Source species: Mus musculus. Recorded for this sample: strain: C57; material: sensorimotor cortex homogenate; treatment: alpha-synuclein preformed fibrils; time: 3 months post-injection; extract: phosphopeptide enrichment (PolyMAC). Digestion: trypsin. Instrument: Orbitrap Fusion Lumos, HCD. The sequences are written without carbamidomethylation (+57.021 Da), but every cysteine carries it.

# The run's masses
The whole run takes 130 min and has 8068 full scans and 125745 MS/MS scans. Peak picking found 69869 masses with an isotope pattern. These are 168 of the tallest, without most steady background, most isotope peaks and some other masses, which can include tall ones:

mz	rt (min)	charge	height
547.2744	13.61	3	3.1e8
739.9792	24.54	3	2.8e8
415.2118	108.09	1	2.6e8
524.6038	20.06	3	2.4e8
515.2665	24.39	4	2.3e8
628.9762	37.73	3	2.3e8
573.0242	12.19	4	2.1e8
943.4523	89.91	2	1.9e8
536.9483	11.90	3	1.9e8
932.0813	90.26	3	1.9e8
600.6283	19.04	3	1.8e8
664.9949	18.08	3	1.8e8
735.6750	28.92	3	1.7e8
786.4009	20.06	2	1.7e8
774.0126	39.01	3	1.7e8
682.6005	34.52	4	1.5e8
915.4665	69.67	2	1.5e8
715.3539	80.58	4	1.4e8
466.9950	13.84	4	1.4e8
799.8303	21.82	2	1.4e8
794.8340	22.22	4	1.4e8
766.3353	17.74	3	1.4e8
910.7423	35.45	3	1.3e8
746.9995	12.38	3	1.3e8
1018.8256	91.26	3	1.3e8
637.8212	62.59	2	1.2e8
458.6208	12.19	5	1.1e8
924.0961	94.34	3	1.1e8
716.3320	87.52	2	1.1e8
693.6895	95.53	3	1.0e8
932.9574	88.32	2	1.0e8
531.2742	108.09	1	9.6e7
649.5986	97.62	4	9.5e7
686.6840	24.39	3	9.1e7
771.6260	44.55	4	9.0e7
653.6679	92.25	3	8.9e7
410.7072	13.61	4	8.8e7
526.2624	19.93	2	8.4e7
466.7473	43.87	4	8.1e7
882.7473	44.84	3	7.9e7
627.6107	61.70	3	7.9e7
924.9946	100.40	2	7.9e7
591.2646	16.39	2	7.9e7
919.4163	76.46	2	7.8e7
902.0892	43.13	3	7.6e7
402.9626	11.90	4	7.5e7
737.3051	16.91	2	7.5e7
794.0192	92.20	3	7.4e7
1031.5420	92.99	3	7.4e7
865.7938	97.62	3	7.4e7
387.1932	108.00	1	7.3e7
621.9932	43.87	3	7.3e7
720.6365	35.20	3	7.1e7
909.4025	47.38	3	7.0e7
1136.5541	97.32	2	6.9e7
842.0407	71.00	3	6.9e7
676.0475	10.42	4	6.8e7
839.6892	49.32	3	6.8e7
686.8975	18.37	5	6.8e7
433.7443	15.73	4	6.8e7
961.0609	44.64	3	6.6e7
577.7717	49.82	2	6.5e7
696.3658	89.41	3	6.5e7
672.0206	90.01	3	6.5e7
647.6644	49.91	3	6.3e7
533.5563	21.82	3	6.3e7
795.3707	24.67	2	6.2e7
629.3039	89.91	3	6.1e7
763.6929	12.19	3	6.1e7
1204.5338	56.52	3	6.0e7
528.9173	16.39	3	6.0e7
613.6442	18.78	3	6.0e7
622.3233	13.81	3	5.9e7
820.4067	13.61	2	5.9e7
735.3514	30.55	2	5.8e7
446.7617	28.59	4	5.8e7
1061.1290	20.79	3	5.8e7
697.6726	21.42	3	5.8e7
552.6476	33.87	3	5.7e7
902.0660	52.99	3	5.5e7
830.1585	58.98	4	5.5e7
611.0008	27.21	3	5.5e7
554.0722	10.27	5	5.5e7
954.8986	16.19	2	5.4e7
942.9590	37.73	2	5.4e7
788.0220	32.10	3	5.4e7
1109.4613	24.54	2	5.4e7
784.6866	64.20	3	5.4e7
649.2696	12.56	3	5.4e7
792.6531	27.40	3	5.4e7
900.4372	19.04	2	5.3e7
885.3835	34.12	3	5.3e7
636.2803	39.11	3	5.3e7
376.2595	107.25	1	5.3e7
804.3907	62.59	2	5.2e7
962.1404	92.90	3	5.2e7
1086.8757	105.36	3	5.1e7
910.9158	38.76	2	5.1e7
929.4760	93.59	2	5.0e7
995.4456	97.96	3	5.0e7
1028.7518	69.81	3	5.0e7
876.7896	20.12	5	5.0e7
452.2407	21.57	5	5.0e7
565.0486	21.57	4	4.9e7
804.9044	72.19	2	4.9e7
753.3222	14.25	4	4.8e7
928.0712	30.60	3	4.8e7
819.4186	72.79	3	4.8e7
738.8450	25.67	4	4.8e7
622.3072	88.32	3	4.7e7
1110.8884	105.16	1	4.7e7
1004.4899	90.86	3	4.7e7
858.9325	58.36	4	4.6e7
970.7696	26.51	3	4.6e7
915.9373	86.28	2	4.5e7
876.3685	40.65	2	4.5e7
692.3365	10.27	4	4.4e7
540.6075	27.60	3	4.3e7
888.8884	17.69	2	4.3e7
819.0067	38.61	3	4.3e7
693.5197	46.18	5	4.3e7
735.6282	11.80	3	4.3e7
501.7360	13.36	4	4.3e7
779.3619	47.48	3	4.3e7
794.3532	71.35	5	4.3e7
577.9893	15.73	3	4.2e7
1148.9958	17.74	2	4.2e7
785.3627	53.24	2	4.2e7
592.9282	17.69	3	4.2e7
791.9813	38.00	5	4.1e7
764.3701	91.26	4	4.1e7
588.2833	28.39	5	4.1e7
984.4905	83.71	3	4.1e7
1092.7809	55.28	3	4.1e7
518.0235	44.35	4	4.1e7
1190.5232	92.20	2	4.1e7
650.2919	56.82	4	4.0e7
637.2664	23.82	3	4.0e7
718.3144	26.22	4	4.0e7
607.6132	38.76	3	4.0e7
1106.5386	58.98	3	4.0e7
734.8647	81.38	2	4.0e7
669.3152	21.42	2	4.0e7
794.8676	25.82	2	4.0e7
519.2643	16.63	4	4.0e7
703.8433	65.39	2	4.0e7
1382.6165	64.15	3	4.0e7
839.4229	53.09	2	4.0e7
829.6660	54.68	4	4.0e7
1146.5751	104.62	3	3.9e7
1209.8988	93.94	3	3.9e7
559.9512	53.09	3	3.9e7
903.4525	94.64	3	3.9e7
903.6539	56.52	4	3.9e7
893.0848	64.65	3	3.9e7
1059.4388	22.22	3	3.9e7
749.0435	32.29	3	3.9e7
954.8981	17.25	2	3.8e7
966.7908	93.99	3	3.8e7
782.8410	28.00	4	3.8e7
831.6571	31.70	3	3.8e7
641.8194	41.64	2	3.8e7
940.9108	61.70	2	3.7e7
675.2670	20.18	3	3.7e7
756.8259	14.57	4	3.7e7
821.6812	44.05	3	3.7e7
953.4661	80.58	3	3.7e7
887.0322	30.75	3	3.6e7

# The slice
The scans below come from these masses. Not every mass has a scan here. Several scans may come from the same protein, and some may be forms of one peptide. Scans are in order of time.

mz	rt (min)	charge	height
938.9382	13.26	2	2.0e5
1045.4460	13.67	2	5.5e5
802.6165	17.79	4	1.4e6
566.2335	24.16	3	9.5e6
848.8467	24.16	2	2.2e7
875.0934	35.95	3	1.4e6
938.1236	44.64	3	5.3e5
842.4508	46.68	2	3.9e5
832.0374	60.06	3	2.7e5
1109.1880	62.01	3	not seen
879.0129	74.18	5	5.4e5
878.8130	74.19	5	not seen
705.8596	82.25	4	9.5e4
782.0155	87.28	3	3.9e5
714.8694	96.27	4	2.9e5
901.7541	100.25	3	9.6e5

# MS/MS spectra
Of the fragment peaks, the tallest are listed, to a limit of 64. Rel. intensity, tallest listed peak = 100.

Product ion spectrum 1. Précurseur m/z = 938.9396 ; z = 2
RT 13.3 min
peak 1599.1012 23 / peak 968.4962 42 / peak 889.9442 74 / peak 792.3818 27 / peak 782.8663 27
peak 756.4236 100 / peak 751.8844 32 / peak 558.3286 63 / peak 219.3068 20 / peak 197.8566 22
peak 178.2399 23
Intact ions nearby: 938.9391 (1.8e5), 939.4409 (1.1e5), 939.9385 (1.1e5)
Candidate sequences:
  SNS(ph)PVSEKPDPTPAKDK	very low, 30%
  S(ph)NSPVSEKPDPTPAKDK	very low, 15%
  SNSPVS(ph)EKPDPTPAKDK	very low, 15%
  none of these	low, 40%
Too few site-determining ions to place the modification firmly.
Interpreted peaks under the best match:
756.4236  y7
889.9442  p-H3PO4++
558.3286  y5
968.4962  y9

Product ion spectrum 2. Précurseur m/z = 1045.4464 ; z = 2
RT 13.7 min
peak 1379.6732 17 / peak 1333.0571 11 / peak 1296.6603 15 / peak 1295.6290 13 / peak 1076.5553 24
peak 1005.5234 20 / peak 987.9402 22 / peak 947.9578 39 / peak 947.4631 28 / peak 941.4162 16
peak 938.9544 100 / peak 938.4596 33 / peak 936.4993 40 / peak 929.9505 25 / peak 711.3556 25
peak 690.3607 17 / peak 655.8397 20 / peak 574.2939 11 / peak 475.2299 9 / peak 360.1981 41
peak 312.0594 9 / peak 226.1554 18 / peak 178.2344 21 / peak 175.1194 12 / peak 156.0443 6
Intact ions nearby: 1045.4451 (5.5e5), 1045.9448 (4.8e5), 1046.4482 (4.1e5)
Candidate sequences:
  QIASDS(ph)PHAS(ph)PKHVDANR	moderate, 80%
  QIAS(ph)DSPHAS(ph)PKHVDANR	very low, 20%
Too few site-determining ions to place the modification firmly.
Interpreted peaks under the best match:
360.1981  y3
936.4993  y8
711.3556  y6
1076.5553  y10-H3PO4
1005.5234  y9-H3PO4
655.8397  y12-H3PO4++
175.1194  y1
574.2939  y5
475.2299  y4

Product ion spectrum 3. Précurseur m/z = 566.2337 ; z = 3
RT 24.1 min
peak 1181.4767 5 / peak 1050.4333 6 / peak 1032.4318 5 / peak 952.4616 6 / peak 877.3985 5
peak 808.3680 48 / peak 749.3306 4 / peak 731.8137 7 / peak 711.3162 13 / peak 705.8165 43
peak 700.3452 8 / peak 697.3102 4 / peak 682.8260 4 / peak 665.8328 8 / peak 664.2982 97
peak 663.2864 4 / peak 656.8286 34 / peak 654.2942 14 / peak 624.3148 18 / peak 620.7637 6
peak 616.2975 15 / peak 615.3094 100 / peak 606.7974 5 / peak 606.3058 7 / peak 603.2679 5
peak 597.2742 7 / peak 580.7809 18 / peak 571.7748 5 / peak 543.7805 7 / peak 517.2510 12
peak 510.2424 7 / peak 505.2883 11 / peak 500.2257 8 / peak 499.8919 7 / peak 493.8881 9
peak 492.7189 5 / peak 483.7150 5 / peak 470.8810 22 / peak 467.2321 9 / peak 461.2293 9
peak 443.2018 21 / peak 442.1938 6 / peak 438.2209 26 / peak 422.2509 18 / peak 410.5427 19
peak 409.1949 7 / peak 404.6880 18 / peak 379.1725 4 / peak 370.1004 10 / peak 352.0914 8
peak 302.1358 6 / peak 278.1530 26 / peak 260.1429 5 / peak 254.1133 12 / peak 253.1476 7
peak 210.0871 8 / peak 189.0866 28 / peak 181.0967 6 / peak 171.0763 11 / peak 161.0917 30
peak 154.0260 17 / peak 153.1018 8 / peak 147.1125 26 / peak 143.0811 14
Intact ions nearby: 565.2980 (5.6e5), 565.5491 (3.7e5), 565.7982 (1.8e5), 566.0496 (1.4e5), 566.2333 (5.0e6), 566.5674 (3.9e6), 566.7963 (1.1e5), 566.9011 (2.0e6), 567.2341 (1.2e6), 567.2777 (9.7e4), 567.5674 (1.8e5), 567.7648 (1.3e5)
Candidate sequences:
  TST(ph)PVRS(ph)PGGSTMMK	high, 95%
Interpreted peaks:
615.3094  y12-H3PO4++
664.2982  y12++
808.3680  y8
705.8165  y13-H3PO4++
161.0917  a2
189.0866  b2
147.1125  y1
278.1530  y2
443.2018  y12+++
404.6880  y8++
654.2942  y6
711.3162  y7
517.2510  y10-H3PO4++
171.0763  b2-H2O
370.1004  b3
352.0914  b3-H2O
597.2742  y5
510.2424  y4
409.1949  y3
260.1429  y2-H2O
749.3306  y14-H3PO4++

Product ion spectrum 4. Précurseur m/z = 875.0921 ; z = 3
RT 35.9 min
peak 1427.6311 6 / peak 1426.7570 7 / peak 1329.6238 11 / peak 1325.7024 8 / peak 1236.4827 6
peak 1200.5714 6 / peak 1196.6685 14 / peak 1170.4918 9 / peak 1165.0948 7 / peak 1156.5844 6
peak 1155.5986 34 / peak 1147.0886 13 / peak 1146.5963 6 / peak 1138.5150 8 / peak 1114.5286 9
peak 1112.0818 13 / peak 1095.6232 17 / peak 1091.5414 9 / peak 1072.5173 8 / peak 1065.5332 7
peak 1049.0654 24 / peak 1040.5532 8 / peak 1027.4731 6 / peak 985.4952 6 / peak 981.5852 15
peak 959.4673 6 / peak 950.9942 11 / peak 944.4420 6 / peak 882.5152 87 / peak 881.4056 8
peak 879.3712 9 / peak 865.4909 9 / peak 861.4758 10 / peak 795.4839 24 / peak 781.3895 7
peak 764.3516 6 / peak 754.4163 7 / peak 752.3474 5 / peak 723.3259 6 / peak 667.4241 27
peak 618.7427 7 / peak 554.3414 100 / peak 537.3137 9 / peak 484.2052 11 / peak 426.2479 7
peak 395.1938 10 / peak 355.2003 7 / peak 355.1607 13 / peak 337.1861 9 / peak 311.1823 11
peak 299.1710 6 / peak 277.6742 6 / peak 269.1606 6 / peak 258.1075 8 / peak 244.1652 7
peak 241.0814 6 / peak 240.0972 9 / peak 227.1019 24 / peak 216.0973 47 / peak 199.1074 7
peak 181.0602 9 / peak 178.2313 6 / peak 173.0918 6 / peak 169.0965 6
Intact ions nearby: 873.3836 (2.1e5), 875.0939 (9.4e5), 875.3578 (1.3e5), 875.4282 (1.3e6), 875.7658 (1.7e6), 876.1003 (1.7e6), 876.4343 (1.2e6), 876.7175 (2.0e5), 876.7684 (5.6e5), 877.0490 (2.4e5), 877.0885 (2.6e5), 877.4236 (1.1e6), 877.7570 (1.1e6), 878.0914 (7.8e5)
Candidate sequences:
  SQSGS(ph)PVRYQQETNVSQLPGRPK	very high, 98%
Interpreted peaks:
554.3414  y5
882.5152  y8
216.0973  b2
1155.5986  y21-H3PO4++
667.4241  y6
1049.0654  y18++
795.4839  y7
1095.6232  y10
981.5852  y9
1196.6685  y11
1112.0818  y20-H3PO4++
311.1823  PGR internal
1329.6238  b12-H3PO4
950.9942  y16++
537.3137  y5-NH3
865.4909  y8-NH3
240.0972  QE-H2O internal
879.3712  b8
1170.4918  b10
1072.5173  b10-H3PO4
1325.7024  y12
258.1075  QE internal
1040.5532  y18-NH3++
781.3895  b8-H3PO4
244.1652  y2
269.1606  y5-NH3++
277.6742  y5++
1200.5714  b11-H3PO4

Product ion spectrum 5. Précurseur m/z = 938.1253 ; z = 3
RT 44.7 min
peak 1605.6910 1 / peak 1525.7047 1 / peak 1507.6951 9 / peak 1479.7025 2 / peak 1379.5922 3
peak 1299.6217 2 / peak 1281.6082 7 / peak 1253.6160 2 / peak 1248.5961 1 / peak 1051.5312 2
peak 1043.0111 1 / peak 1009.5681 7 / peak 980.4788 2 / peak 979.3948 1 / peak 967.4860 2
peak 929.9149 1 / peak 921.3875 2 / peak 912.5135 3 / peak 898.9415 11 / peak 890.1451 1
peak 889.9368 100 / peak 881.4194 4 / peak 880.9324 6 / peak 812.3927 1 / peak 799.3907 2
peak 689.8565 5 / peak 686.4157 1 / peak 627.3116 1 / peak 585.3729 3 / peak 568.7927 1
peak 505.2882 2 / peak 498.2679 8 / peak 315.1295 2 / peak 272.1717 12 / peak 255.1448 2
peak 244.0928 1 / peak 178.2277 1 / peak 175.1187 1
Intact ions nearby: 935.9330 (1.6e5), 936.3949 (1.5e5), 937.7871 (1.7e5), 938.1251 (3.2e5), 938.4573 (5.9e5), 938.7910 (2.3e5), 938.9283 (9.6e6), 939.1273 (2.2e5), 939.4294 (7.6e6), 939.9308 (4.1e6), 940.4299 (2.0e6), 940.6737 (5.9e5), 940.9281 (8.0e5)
Candidate sequences:
  QDAIGKPPPSSTSAGNQS(ph)PPETPVLTR	low, 60%
  QDAIGKPPPSSTS(ph)AGNQSPPETPVLTR	very low, 10%
  QDAIGKPPPS(ph)STSAGNQSPPETPVLTR	very low, 10%
  QDAIGKPPPSS(ph)TSAGNQSPPETPVLTR	very low, 10%
  none of these	very low, 10%
Too few site-determining ions to place the modification firmly.
Interpreted peaks under the best match:
1009.5681  y9
912.5135  y8
585.3729  y5
315.1295  b3
1051.5312  y21-H3PO4++
505.2882  y9++
244.0928  b2
686.4157  y6
175.1187  y1

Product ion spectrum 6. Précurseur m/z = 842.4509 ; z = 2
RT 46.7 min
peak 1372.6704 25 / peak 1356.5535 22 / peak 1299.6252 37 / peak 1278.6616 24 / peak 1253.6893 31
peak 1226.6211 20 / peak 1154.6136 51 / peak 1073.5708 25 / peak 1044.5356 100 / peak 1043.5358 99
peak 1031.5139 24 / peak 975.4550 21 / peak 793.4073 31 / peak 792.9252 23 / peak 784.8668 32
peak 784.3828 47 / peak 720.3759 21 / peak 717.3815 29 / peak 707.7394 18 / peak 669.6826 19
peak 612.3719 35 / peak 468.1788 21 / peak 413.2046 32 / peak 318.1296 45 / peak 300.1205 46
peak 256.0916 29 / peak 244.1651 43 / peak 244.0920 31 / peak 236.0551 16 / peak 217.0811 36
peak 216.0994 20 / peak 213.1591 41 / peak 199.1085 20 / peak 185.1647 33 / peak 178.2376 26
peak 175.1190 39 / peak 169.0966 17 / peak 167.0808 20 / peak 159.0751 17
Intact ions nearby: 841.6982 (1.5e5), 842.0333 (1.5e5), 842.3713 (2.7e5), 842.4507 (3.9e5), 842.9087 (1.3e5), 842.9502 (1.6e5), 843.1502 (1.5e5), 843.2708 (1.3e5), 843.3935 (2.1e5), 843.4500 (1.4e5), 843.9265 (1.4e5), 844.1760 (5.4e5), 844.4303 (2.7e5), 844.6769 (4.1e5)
Candidate sequences:
  SETLVNAQQTPLGTPK	high, 90%
Interpreted peaks:
1154.6136  y11
300.1205  b3-H2O
318.1296  b3
244.1651  y2
217.0811  b2
612.3719  y6
413.2046  b4-H2O
1253.6893  y12

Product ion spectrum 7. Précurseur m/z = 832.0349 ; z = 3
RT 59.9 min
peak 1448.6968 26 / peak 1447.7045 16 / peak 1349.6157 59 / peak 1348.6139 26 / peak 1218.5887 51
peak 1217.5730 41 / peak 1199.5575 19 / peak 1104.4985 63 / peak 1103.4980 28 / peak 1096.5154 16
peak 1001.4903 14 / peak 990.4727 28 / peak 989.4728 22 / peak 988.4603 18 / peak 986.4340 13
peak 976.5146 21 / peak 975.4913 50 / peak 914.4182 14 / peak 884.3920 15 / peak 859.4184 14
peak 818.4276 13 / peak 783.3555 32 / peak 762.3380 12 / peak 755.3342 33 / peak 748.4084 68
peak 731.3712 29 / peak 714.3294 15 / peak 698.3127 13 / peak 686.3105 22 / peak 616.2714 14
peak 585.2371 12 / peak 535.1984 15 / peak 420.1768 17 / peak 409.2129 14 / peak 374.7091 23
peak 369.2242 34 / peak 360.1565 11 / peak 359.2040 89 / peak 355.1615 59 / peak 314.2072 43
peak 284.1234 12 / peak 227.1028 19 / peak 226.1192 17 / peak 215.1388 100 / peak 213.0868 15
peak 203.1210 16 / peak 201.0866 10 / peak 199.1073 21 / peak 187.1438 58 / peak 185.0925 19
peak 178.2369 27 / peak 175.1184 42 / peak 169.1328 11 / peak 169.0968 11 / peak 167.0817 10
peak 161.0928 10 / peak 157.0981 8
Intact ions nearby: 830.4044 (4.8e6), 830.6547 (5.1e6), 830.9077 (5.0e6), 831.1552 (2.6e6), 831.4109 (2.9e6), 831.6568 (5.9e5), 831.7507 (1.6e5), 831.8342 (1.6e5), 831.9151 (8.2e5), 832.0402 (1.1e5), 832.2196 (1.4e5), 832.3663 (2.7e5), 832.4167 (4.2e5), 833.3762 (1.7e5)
Candidate sequences: unknown

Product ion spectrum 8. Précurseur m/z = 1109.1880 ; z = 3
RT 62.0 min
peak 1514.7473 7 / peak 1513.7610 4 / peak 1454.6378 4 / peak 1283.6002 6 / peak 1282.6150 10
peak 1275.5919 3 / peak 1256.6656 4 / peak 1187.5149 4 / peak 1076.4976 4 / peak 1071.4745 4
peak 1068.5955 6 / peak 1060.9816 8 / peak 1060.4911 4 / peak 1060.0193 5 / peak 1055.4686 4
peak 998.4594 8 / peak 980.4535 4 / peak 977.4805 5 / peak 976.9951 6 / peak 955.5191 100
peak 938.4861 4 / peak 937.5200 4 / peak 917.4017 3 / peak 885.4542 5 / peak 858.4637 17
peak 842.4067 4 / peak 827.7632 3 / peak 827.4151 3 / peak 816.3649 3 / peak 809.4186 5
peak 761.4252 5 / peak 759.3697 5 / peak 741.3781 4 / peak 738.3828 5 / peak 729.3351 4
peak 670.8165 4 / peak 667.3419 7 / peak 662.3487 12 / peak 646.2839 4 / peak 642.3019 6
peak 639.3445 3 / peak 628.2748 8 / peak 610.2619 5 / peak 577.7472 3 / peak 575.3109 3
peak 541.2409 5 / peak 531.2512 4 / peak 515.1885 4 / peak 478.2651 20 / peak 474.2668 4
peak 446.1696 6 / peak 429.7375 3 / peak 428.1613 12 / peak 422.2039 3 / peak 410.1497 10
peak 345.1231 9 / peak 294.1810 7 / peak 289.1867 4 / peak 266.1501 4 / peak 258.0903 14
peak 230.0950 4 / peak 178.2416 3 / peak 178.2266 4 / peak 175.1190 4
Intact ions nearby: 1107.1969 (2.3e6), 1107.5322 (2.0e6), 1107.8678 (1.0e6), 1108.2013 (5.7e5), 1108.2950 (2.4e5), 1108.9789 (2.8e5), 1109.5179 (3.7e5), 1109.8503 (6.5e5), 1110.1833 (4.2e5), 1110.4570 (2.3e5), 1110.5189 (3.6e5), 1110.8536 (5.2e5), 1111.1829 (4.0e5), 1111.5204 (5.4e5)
Candidate sequences:
  ISPCSTLTSSTAS(ph)PPASSPCSTLPPVSTNAAAK	moderate, 70%
  ISPCSTLTSSTASPPASS(ph)PCSTLPPVSTNAAAK	very low, 10%
  none of these	very low, 20%
Too few site-determining ions to place the modification firmly.
Interpreted peaks under the best match:
955.5191  y10
478.2651  y10++
858.4637  y9
258.0903  PC internal
662.3487  y7
345.1231  SPC internal
628.2748  b6-H2O
294.1810  PPV internal
976.9951  y20++
1068.5955  y11
446.1696  PCST internal
759.3697  b7
761.4252  y8
289.1867  y3
1513.7610  y15
842.4067  b8-H2O
230.0950  PC-CO internal
1256.6656  y13
938.4861  y10-NH3
474.2668  y5
266.1501  PPA internal
937.5200  y10-H2O
1060.4911  y21++
646.2839  b6
429.7375  y9++
1275.5919  b13-H3PO4
575.3109  y6

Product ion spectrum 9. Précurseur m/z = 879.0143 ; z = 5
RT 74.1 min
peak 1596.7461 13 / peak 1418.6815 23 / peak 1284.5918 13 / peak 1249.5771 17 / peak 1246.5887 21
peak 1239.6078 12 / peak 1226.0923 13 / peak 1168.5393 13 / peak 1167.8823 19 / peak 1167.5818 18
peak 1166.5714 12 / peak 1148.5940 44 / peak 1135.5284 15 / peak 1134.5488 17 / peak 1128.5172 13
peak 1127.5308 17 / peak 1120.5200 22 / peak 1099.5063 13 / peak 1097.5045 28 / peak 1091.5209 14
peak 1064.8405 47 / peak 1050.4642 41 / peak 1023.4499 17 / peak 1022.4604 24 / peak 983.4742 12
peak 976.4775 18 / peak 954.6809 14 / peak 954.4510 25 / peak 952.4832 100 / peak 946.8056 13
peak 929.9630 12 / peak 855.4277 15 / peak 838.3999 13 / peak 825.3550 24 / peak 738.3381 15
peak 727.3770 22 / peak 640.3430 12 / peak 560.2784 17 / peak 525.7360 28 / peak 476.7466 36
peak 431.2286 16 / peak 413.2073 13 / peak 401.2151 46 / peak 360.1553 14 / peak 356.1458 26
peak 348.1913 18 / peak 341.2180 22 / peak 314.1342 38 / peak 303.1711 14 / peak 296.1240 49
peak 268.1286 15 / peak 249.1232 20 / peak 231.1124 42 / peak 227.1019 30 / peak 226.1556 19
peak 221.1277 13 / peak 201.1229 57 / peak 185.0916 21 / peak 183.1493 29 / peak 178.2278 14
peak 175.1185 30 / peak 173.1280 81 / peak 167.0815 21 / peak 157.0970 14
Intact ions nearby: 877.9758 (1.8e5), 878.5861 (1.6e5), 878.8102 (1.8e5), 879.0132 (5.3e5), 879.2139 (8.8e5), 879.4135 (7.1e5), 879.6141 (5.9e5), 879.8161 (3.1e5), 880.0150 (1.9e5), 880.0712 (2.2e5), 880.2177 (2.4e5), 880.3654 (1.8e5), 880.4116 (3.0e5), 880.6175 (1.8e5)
Candidate sequences:
  SLFTEPSEPLPEEPKLEGMAFHHCHKDPVPQSGLS(ph)PER selected as M+1	high, 90%
Interpreted peaks:
952.4832  y9-H3PO4
173.1280  a2
201.1229  b2
296.1240  EPS-H2O internal
401.2151  y3
1148.5940  y11-H3PO4
231.1124  FT-H2O internal
1050.4642  y9
314.1342  EPS internal
476.7466  y9-H3PO4++
175.1185  y1
227.1019  EP internal
525.7360  y9++
356.1458  PEE internal
825.3550  y7
1022.4604  y17-NH3++
1418.6815  y25-H3PO4++
727.3770  y7-H3PO4
167.0815  PS-H2O internal
185.0916  PS internal
1246.5887  y11
249.1232  FT internal
226.1556  PK internal
348.1913  b3
560.2784  b5-H2O
1249.5771  y22-H3PO4++
431.2286  b4-H2O
855.4277  y8-H3PO4
157.0970  PS-CO internal
1596.7461  y27++
221.1277  FT-CO internal
640.3430  y6-H3PO4

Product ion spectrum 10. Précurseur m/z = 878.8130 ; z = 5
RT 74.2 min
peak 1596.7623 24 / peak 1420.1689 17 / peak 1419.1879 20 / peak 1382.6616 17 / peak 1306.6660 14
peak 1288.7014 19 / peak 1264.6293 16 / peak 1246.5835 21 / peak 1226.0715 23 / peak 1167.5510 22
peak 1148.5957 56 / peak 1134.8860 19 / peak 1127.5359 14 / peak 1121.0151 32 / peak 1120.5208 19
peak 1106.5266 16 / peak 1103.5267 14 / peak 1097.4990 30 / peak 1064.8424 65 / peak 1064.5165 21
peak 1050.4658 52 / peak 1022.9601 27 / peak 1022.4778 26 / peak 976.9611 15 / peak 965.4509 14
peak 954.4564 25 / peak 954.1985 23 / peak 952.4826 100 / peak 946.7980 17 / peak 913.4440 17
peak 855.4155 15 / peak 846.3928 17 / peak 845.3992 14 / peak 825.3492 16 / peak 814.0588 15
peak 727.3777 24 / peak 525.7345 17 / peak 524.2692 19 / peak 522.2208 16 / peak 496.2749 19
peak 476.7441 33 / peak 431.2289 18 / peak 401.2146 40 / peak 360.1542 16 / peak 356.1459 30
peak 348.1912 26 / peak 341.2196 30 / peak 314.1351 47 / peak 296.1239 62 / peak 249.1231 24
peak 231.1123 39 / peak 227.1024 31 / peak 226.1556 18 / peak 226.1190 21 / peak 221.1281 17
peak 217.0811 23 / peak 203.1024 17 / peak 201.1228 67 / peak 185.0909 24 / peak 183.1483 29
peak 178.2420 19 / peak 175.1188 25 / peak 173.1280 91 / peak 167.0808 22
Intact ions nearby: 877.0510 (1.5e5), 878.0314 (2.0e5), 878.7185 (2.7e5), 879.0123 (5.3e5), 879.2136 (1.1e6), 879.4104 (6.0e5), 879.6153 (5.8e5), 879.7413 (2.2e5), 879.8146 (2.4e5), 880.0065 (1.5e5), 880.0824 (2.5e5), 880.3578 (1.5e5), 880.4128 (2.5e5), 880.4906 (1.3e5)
Candidate sequences:
  SLFTEPSEPLPEEPKLEGMAFHHCHKDPVPQSGLS(ph)PER	moderate, 80%
  SLFTEPSEPLPEEPKLEGMAFHHCHKDPVPQS(ph)GLSPER	very low, 10%
Too few site-determining ions to place the modification firmly.
Interpreted peaks under the best match:
952.4826  y9-H3PO4
173.1280  a2
201.1228  b2
296.1239  EPS-H2O internal
1148.5957  y11-H3PO4
1050.4658  y9
314.1351  EPS internal
401.2146  y3
476.7441  y9-H3PO4++
356.1459  PEE internal
348.1912  b3
175.1188  y1
727.3777  y7-H3PO4
1246.5835  y11
524.2692  PSEPL internal
431.2289  b4-H2O
913.4440  y16-H3PO4++
525.7345  y9++
825.3492  y7

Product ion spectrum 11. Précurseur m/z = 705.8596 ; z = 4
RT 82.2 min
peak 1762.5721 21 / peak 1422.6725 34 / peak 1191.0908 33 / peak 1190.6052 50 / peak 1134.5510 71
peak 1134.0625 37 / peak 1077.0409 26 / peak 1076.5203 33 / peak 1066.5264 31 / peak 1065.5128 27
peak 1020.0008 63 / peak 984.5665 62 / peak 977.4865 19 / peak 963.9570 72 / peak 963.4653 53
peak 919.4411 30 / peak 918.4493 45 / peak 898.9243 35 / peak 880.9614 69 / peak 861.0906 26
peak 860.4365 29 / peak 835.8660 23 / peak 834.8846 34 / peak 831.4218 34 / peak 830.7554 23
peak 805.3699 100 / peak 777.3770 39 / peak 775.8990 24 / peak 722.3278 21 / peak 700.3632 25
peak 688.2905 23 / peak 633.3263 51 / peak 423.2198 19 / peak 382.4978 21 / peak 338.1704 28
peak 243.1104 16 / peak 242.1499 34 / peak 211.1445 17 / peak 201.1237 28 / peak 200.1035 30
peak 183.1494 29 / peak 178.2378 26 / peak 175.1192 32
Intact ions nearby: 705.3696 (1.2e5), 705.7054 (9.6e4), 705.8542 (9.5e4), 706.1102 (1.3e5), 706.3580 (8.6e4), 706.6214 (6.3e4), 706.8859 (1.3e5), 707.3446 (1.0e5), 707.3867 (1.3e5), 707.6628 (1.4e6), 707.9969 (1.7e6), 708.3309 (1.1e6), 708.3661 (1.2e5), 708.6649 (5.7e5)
Candidate sequences:
  LQAQLDLIEKDYADRETQELWSR	high, 90%
Interpreted peaks:
1020.0008  y16++
963.4653  y15++
1190.6052  y19++
777.3770  y12++
1134.0625  y18++
898.9243  y14++
834.8846  y13++
242.1499  b2
1076.5203  y17++
175.1192  y1
860.4365  y21+++

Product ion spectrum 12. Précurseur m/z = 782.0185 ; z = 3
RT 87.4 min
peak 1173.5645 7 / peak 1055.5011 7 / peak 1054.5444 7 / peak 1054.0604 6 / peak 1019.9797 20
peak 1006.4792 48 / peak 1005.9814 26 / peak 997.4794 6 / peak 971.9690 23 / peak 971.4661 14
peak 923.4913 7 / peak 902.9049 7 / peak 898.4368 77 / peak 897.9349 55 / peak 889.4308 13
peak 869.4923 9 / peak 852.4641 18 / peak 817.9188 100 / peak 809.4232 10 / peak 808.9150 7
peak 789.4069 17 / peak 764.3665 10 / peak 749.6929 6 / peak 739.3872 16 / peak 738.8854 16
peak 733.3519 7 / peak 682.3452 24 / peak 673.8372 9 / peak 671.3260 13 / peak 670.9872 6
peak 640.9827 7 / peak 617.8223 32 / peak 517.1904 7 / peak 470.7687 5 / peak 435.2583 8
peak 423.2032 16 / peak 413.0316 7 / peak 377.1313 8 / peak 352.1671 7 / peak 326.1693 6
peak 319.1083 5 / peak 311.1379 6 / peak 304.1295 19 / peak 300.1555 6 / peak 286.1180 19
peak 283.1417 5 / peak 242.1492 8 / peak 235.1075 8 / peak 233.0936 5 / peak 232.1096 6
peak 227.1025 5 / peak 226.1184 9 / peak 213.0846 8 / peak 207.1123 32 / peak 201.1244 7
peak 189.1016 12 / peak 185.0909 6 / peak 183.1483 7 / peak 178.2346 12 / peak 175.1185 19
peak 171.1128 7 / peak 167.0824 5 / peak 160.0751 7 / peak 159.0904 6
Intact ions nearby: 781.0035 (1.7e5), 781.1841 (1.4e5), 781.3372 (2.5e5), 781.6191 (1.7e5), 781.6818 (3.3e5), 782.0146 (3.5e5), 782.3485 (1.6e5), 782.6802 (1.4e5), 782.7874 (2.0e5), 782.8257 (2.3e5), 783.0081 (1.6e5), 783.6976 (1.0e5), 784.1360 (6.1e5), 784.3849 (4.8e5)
Candidate sequences:
  AYS(ph)FCGTIEYMAPEVVNRR selected as M+1	very high, 99%
Interpreted peaks:
817.9188  y14++
898.4368  y15++ isotope
897.9349  y15++
1006.4792  y17-H3PO4++ isotope
617.8223  y10++
207.1123  a2
1005.9814  y17-H3PO4++
682.3452  y11++
971.9690  y16++ isotope
175.1185  y1
304.1295  b3-H3PO4
852.4641  y7-NH3
789.4069  y13++
739.3872  y12++ isotope
738.8854  y12++
971.4661  y16++
889.4308  y15-NH3++
809.4232  y14-H2O++ isotope
869.4923  y7
235.1075  b2
1054.5444  y9-NH3
808.9150  y14-H2O++
326.1693  PEV internal
470.7687  y8++
319.1083  CGT internal
227.1025  PE internal

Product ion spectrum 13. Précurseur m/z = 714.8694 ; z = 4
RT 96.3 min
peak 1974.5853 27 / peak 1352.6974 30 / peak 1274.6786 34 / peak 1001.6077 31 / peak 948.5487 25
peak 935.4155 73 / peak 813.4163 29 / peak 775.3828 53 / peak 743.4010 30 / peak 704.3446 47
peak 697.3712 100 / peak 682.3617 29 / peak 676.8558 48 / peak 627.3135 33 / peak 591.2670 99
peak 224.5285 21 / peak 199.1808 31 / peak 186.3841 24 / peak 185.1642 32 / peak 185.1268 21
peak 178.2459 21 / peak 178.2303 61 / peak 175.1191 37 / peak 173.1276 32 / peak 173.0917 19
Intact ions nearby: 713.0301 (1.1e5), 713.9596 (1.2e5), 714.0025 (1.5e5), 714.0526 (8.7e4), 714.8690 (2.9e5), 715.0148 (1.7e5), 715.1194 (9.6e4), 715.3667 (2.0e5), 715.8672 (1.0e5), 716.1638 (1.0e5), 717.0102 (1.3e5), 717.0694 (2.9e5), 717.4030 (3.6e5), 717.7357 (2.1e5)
Candidate sequences:
  IVGCTHITAQTAVLIETLCALGAQCR	high, 90%
Interpreted peaks:
591.2670  y5
935.4155  y8
775.3828  y7
676.8558  b13++
704.3446  y6
175.1191  y1
627.3135  b12++
185.1642  a2
1352.6974  b13
185.1268  AL internal
173.0917  TA internal

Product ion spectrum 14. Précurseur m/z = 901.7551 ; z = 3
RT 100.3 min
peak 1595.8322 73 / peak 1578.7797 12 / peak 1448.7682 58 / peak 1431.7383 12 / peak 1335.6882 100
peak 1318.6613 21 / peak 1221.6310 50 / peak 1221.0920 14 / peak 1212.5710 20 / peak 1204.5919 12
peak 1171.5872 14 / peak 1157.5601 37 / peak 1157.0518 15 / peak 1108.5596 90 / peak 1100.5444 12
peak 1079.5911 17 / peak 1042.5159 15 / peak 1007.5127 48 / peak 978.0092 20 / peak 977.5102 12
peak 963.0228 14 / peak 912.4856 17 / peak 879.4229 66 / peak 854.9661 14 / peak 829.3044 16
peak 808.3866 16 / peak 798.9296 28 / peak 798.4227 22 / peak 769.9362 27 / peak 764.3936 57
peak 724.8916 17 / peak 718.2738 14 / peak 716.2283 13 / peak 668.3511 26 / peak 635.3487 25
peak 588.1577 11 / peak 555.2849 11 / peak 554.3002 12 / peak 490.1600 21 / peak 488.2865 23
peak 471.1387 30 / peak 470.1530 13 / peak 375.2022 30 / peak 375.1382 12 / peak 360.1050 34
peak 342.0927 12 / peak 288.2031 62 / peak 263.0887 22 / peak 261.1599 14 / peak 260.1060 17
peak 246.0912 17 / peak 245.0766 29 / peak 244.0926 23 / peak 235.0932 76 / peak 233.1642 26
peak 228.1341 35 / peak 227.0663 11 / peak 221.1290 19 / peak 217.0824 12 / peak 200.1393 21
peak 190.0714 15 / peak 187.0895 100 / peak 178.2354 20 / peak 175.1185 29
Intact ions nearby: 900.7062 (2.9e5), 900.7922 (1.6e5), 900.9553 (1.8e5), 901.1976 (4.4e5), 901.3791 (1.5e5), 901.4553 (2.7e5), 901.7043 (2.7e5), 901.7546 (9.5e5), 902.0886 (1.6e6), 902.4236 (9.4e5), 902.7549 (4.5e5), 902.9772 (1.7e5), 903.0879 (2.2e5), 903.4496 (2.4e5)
Candidate sequences:
  MMQDDEMNIFINLTKDEFAELR	very high, 99%
Interpreted peaks:
1335.6882  y11
1108.5596  y9
235.0932  a2
1595.8322  y13
879.4229  y7
288.2031  y2
1448.7682  y12
764.3936  y6
1221.6310  y10
1007.5127  y8
1157.5601  y19++ isotope
228.1341  NI internal
360.1050  DDE internal
375.2022  NIF internal
245.0766  b2-H2O
175.1185  y1
798.9296  y13++ isotope
233.1642  IF-CO internal
668.3511  y11++
635.3487  y5
244.0926  QD internal
488.2865  y4
263.0887  b2
798.4227  y13++
1318.6613  y11-NH3
490.1600  MQDD internal
200.1393  NI-CO internal
1212.5710  y20-NH3++
978.0092  y16++ isotope
724.8916  y12++
260.1060  MQ internal
246.0912  MN internal
1157.0518  y19++
854.9661  y14++
261.1599  IF internal
1221.0920  y20++
342.0927  DDE-H2O internal
1431.7383  y12-NH3
977.5102  y16++

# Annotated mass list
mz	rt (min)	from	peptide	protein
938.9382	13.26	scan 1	SNS(ph)PVSEKPDPTPAKDK (only a guess)	Zmynd8, if the peptide is right
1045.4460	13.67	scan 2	QIASDS(ph)PHAS(ph)PKHVDANR (site uncertain)	Tanc2
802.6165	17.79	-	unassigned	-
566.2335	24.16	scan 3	TST(ph)PVRS(ph)PGGSTMMK	Palm
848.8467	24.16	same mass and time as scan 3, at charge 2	TST(ph)PVRS(ph)PGGSTMMK	Palm
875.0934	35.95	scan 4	SQSGS(ph)PVRYQQETNVSQLPGRPK	Tanc2
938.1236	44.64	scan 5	QDAIGKPPPSSTSAGNQS(ph)PPETPVLTR (site uncertain)	Zmynd8
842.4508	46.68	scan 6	SETLVNAQQTPLGTPK	Palm
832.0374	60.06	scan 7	unassigned	-
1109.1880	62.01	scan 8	ISPCSTLTSSTAS(ph)PPASSPCSTLPPVSTNAAAK (uncertain)	Tanc2, if the peptide is right
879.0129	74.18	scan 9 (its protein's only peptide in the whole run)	SLFTEPSEPLPEEPKLEGMAFHHCHKDPVPQSGLS(ph)PER selected as M+1	Slc30a3 (rests on one peptide)
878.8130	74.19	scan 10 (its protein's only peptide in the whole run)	SLFTEPSEPLPEEPKLEGMAFHHCHKDPVPQSGLS(ph)PER (site uncertain)	Slc30a3 (rests on one peptide)
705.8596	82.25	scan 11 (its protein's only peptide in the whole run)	LQAQLDLIEKDYADRETQELWSR	Fn3k (rests on one peptide)
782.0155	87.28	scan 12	AYS(ph)FCGTIEYMAPEVVNRR selected as M+1	Rps6ka2
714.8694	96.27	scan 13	IVGCTHITAQTAVLIETLCALGAQCR	Ahcyl1
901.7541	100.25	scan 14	MMQDDEMNIFINLTKDEFAELR	Pde1b

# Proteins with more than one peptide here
- Scans 2 and 4: 2 peptides of Protein TANC2 (Tanc2, A2A690). These scans cover residues 395-412 and 1560-1582 of its 1994 residues. Scan 8 may belong here too.
- Scans 3 and 6: 2 peptides of Paralemmin-1 (Palm, Q9Z0P4). These scans cover residues 132-147 and 151-165 of its 383 residues.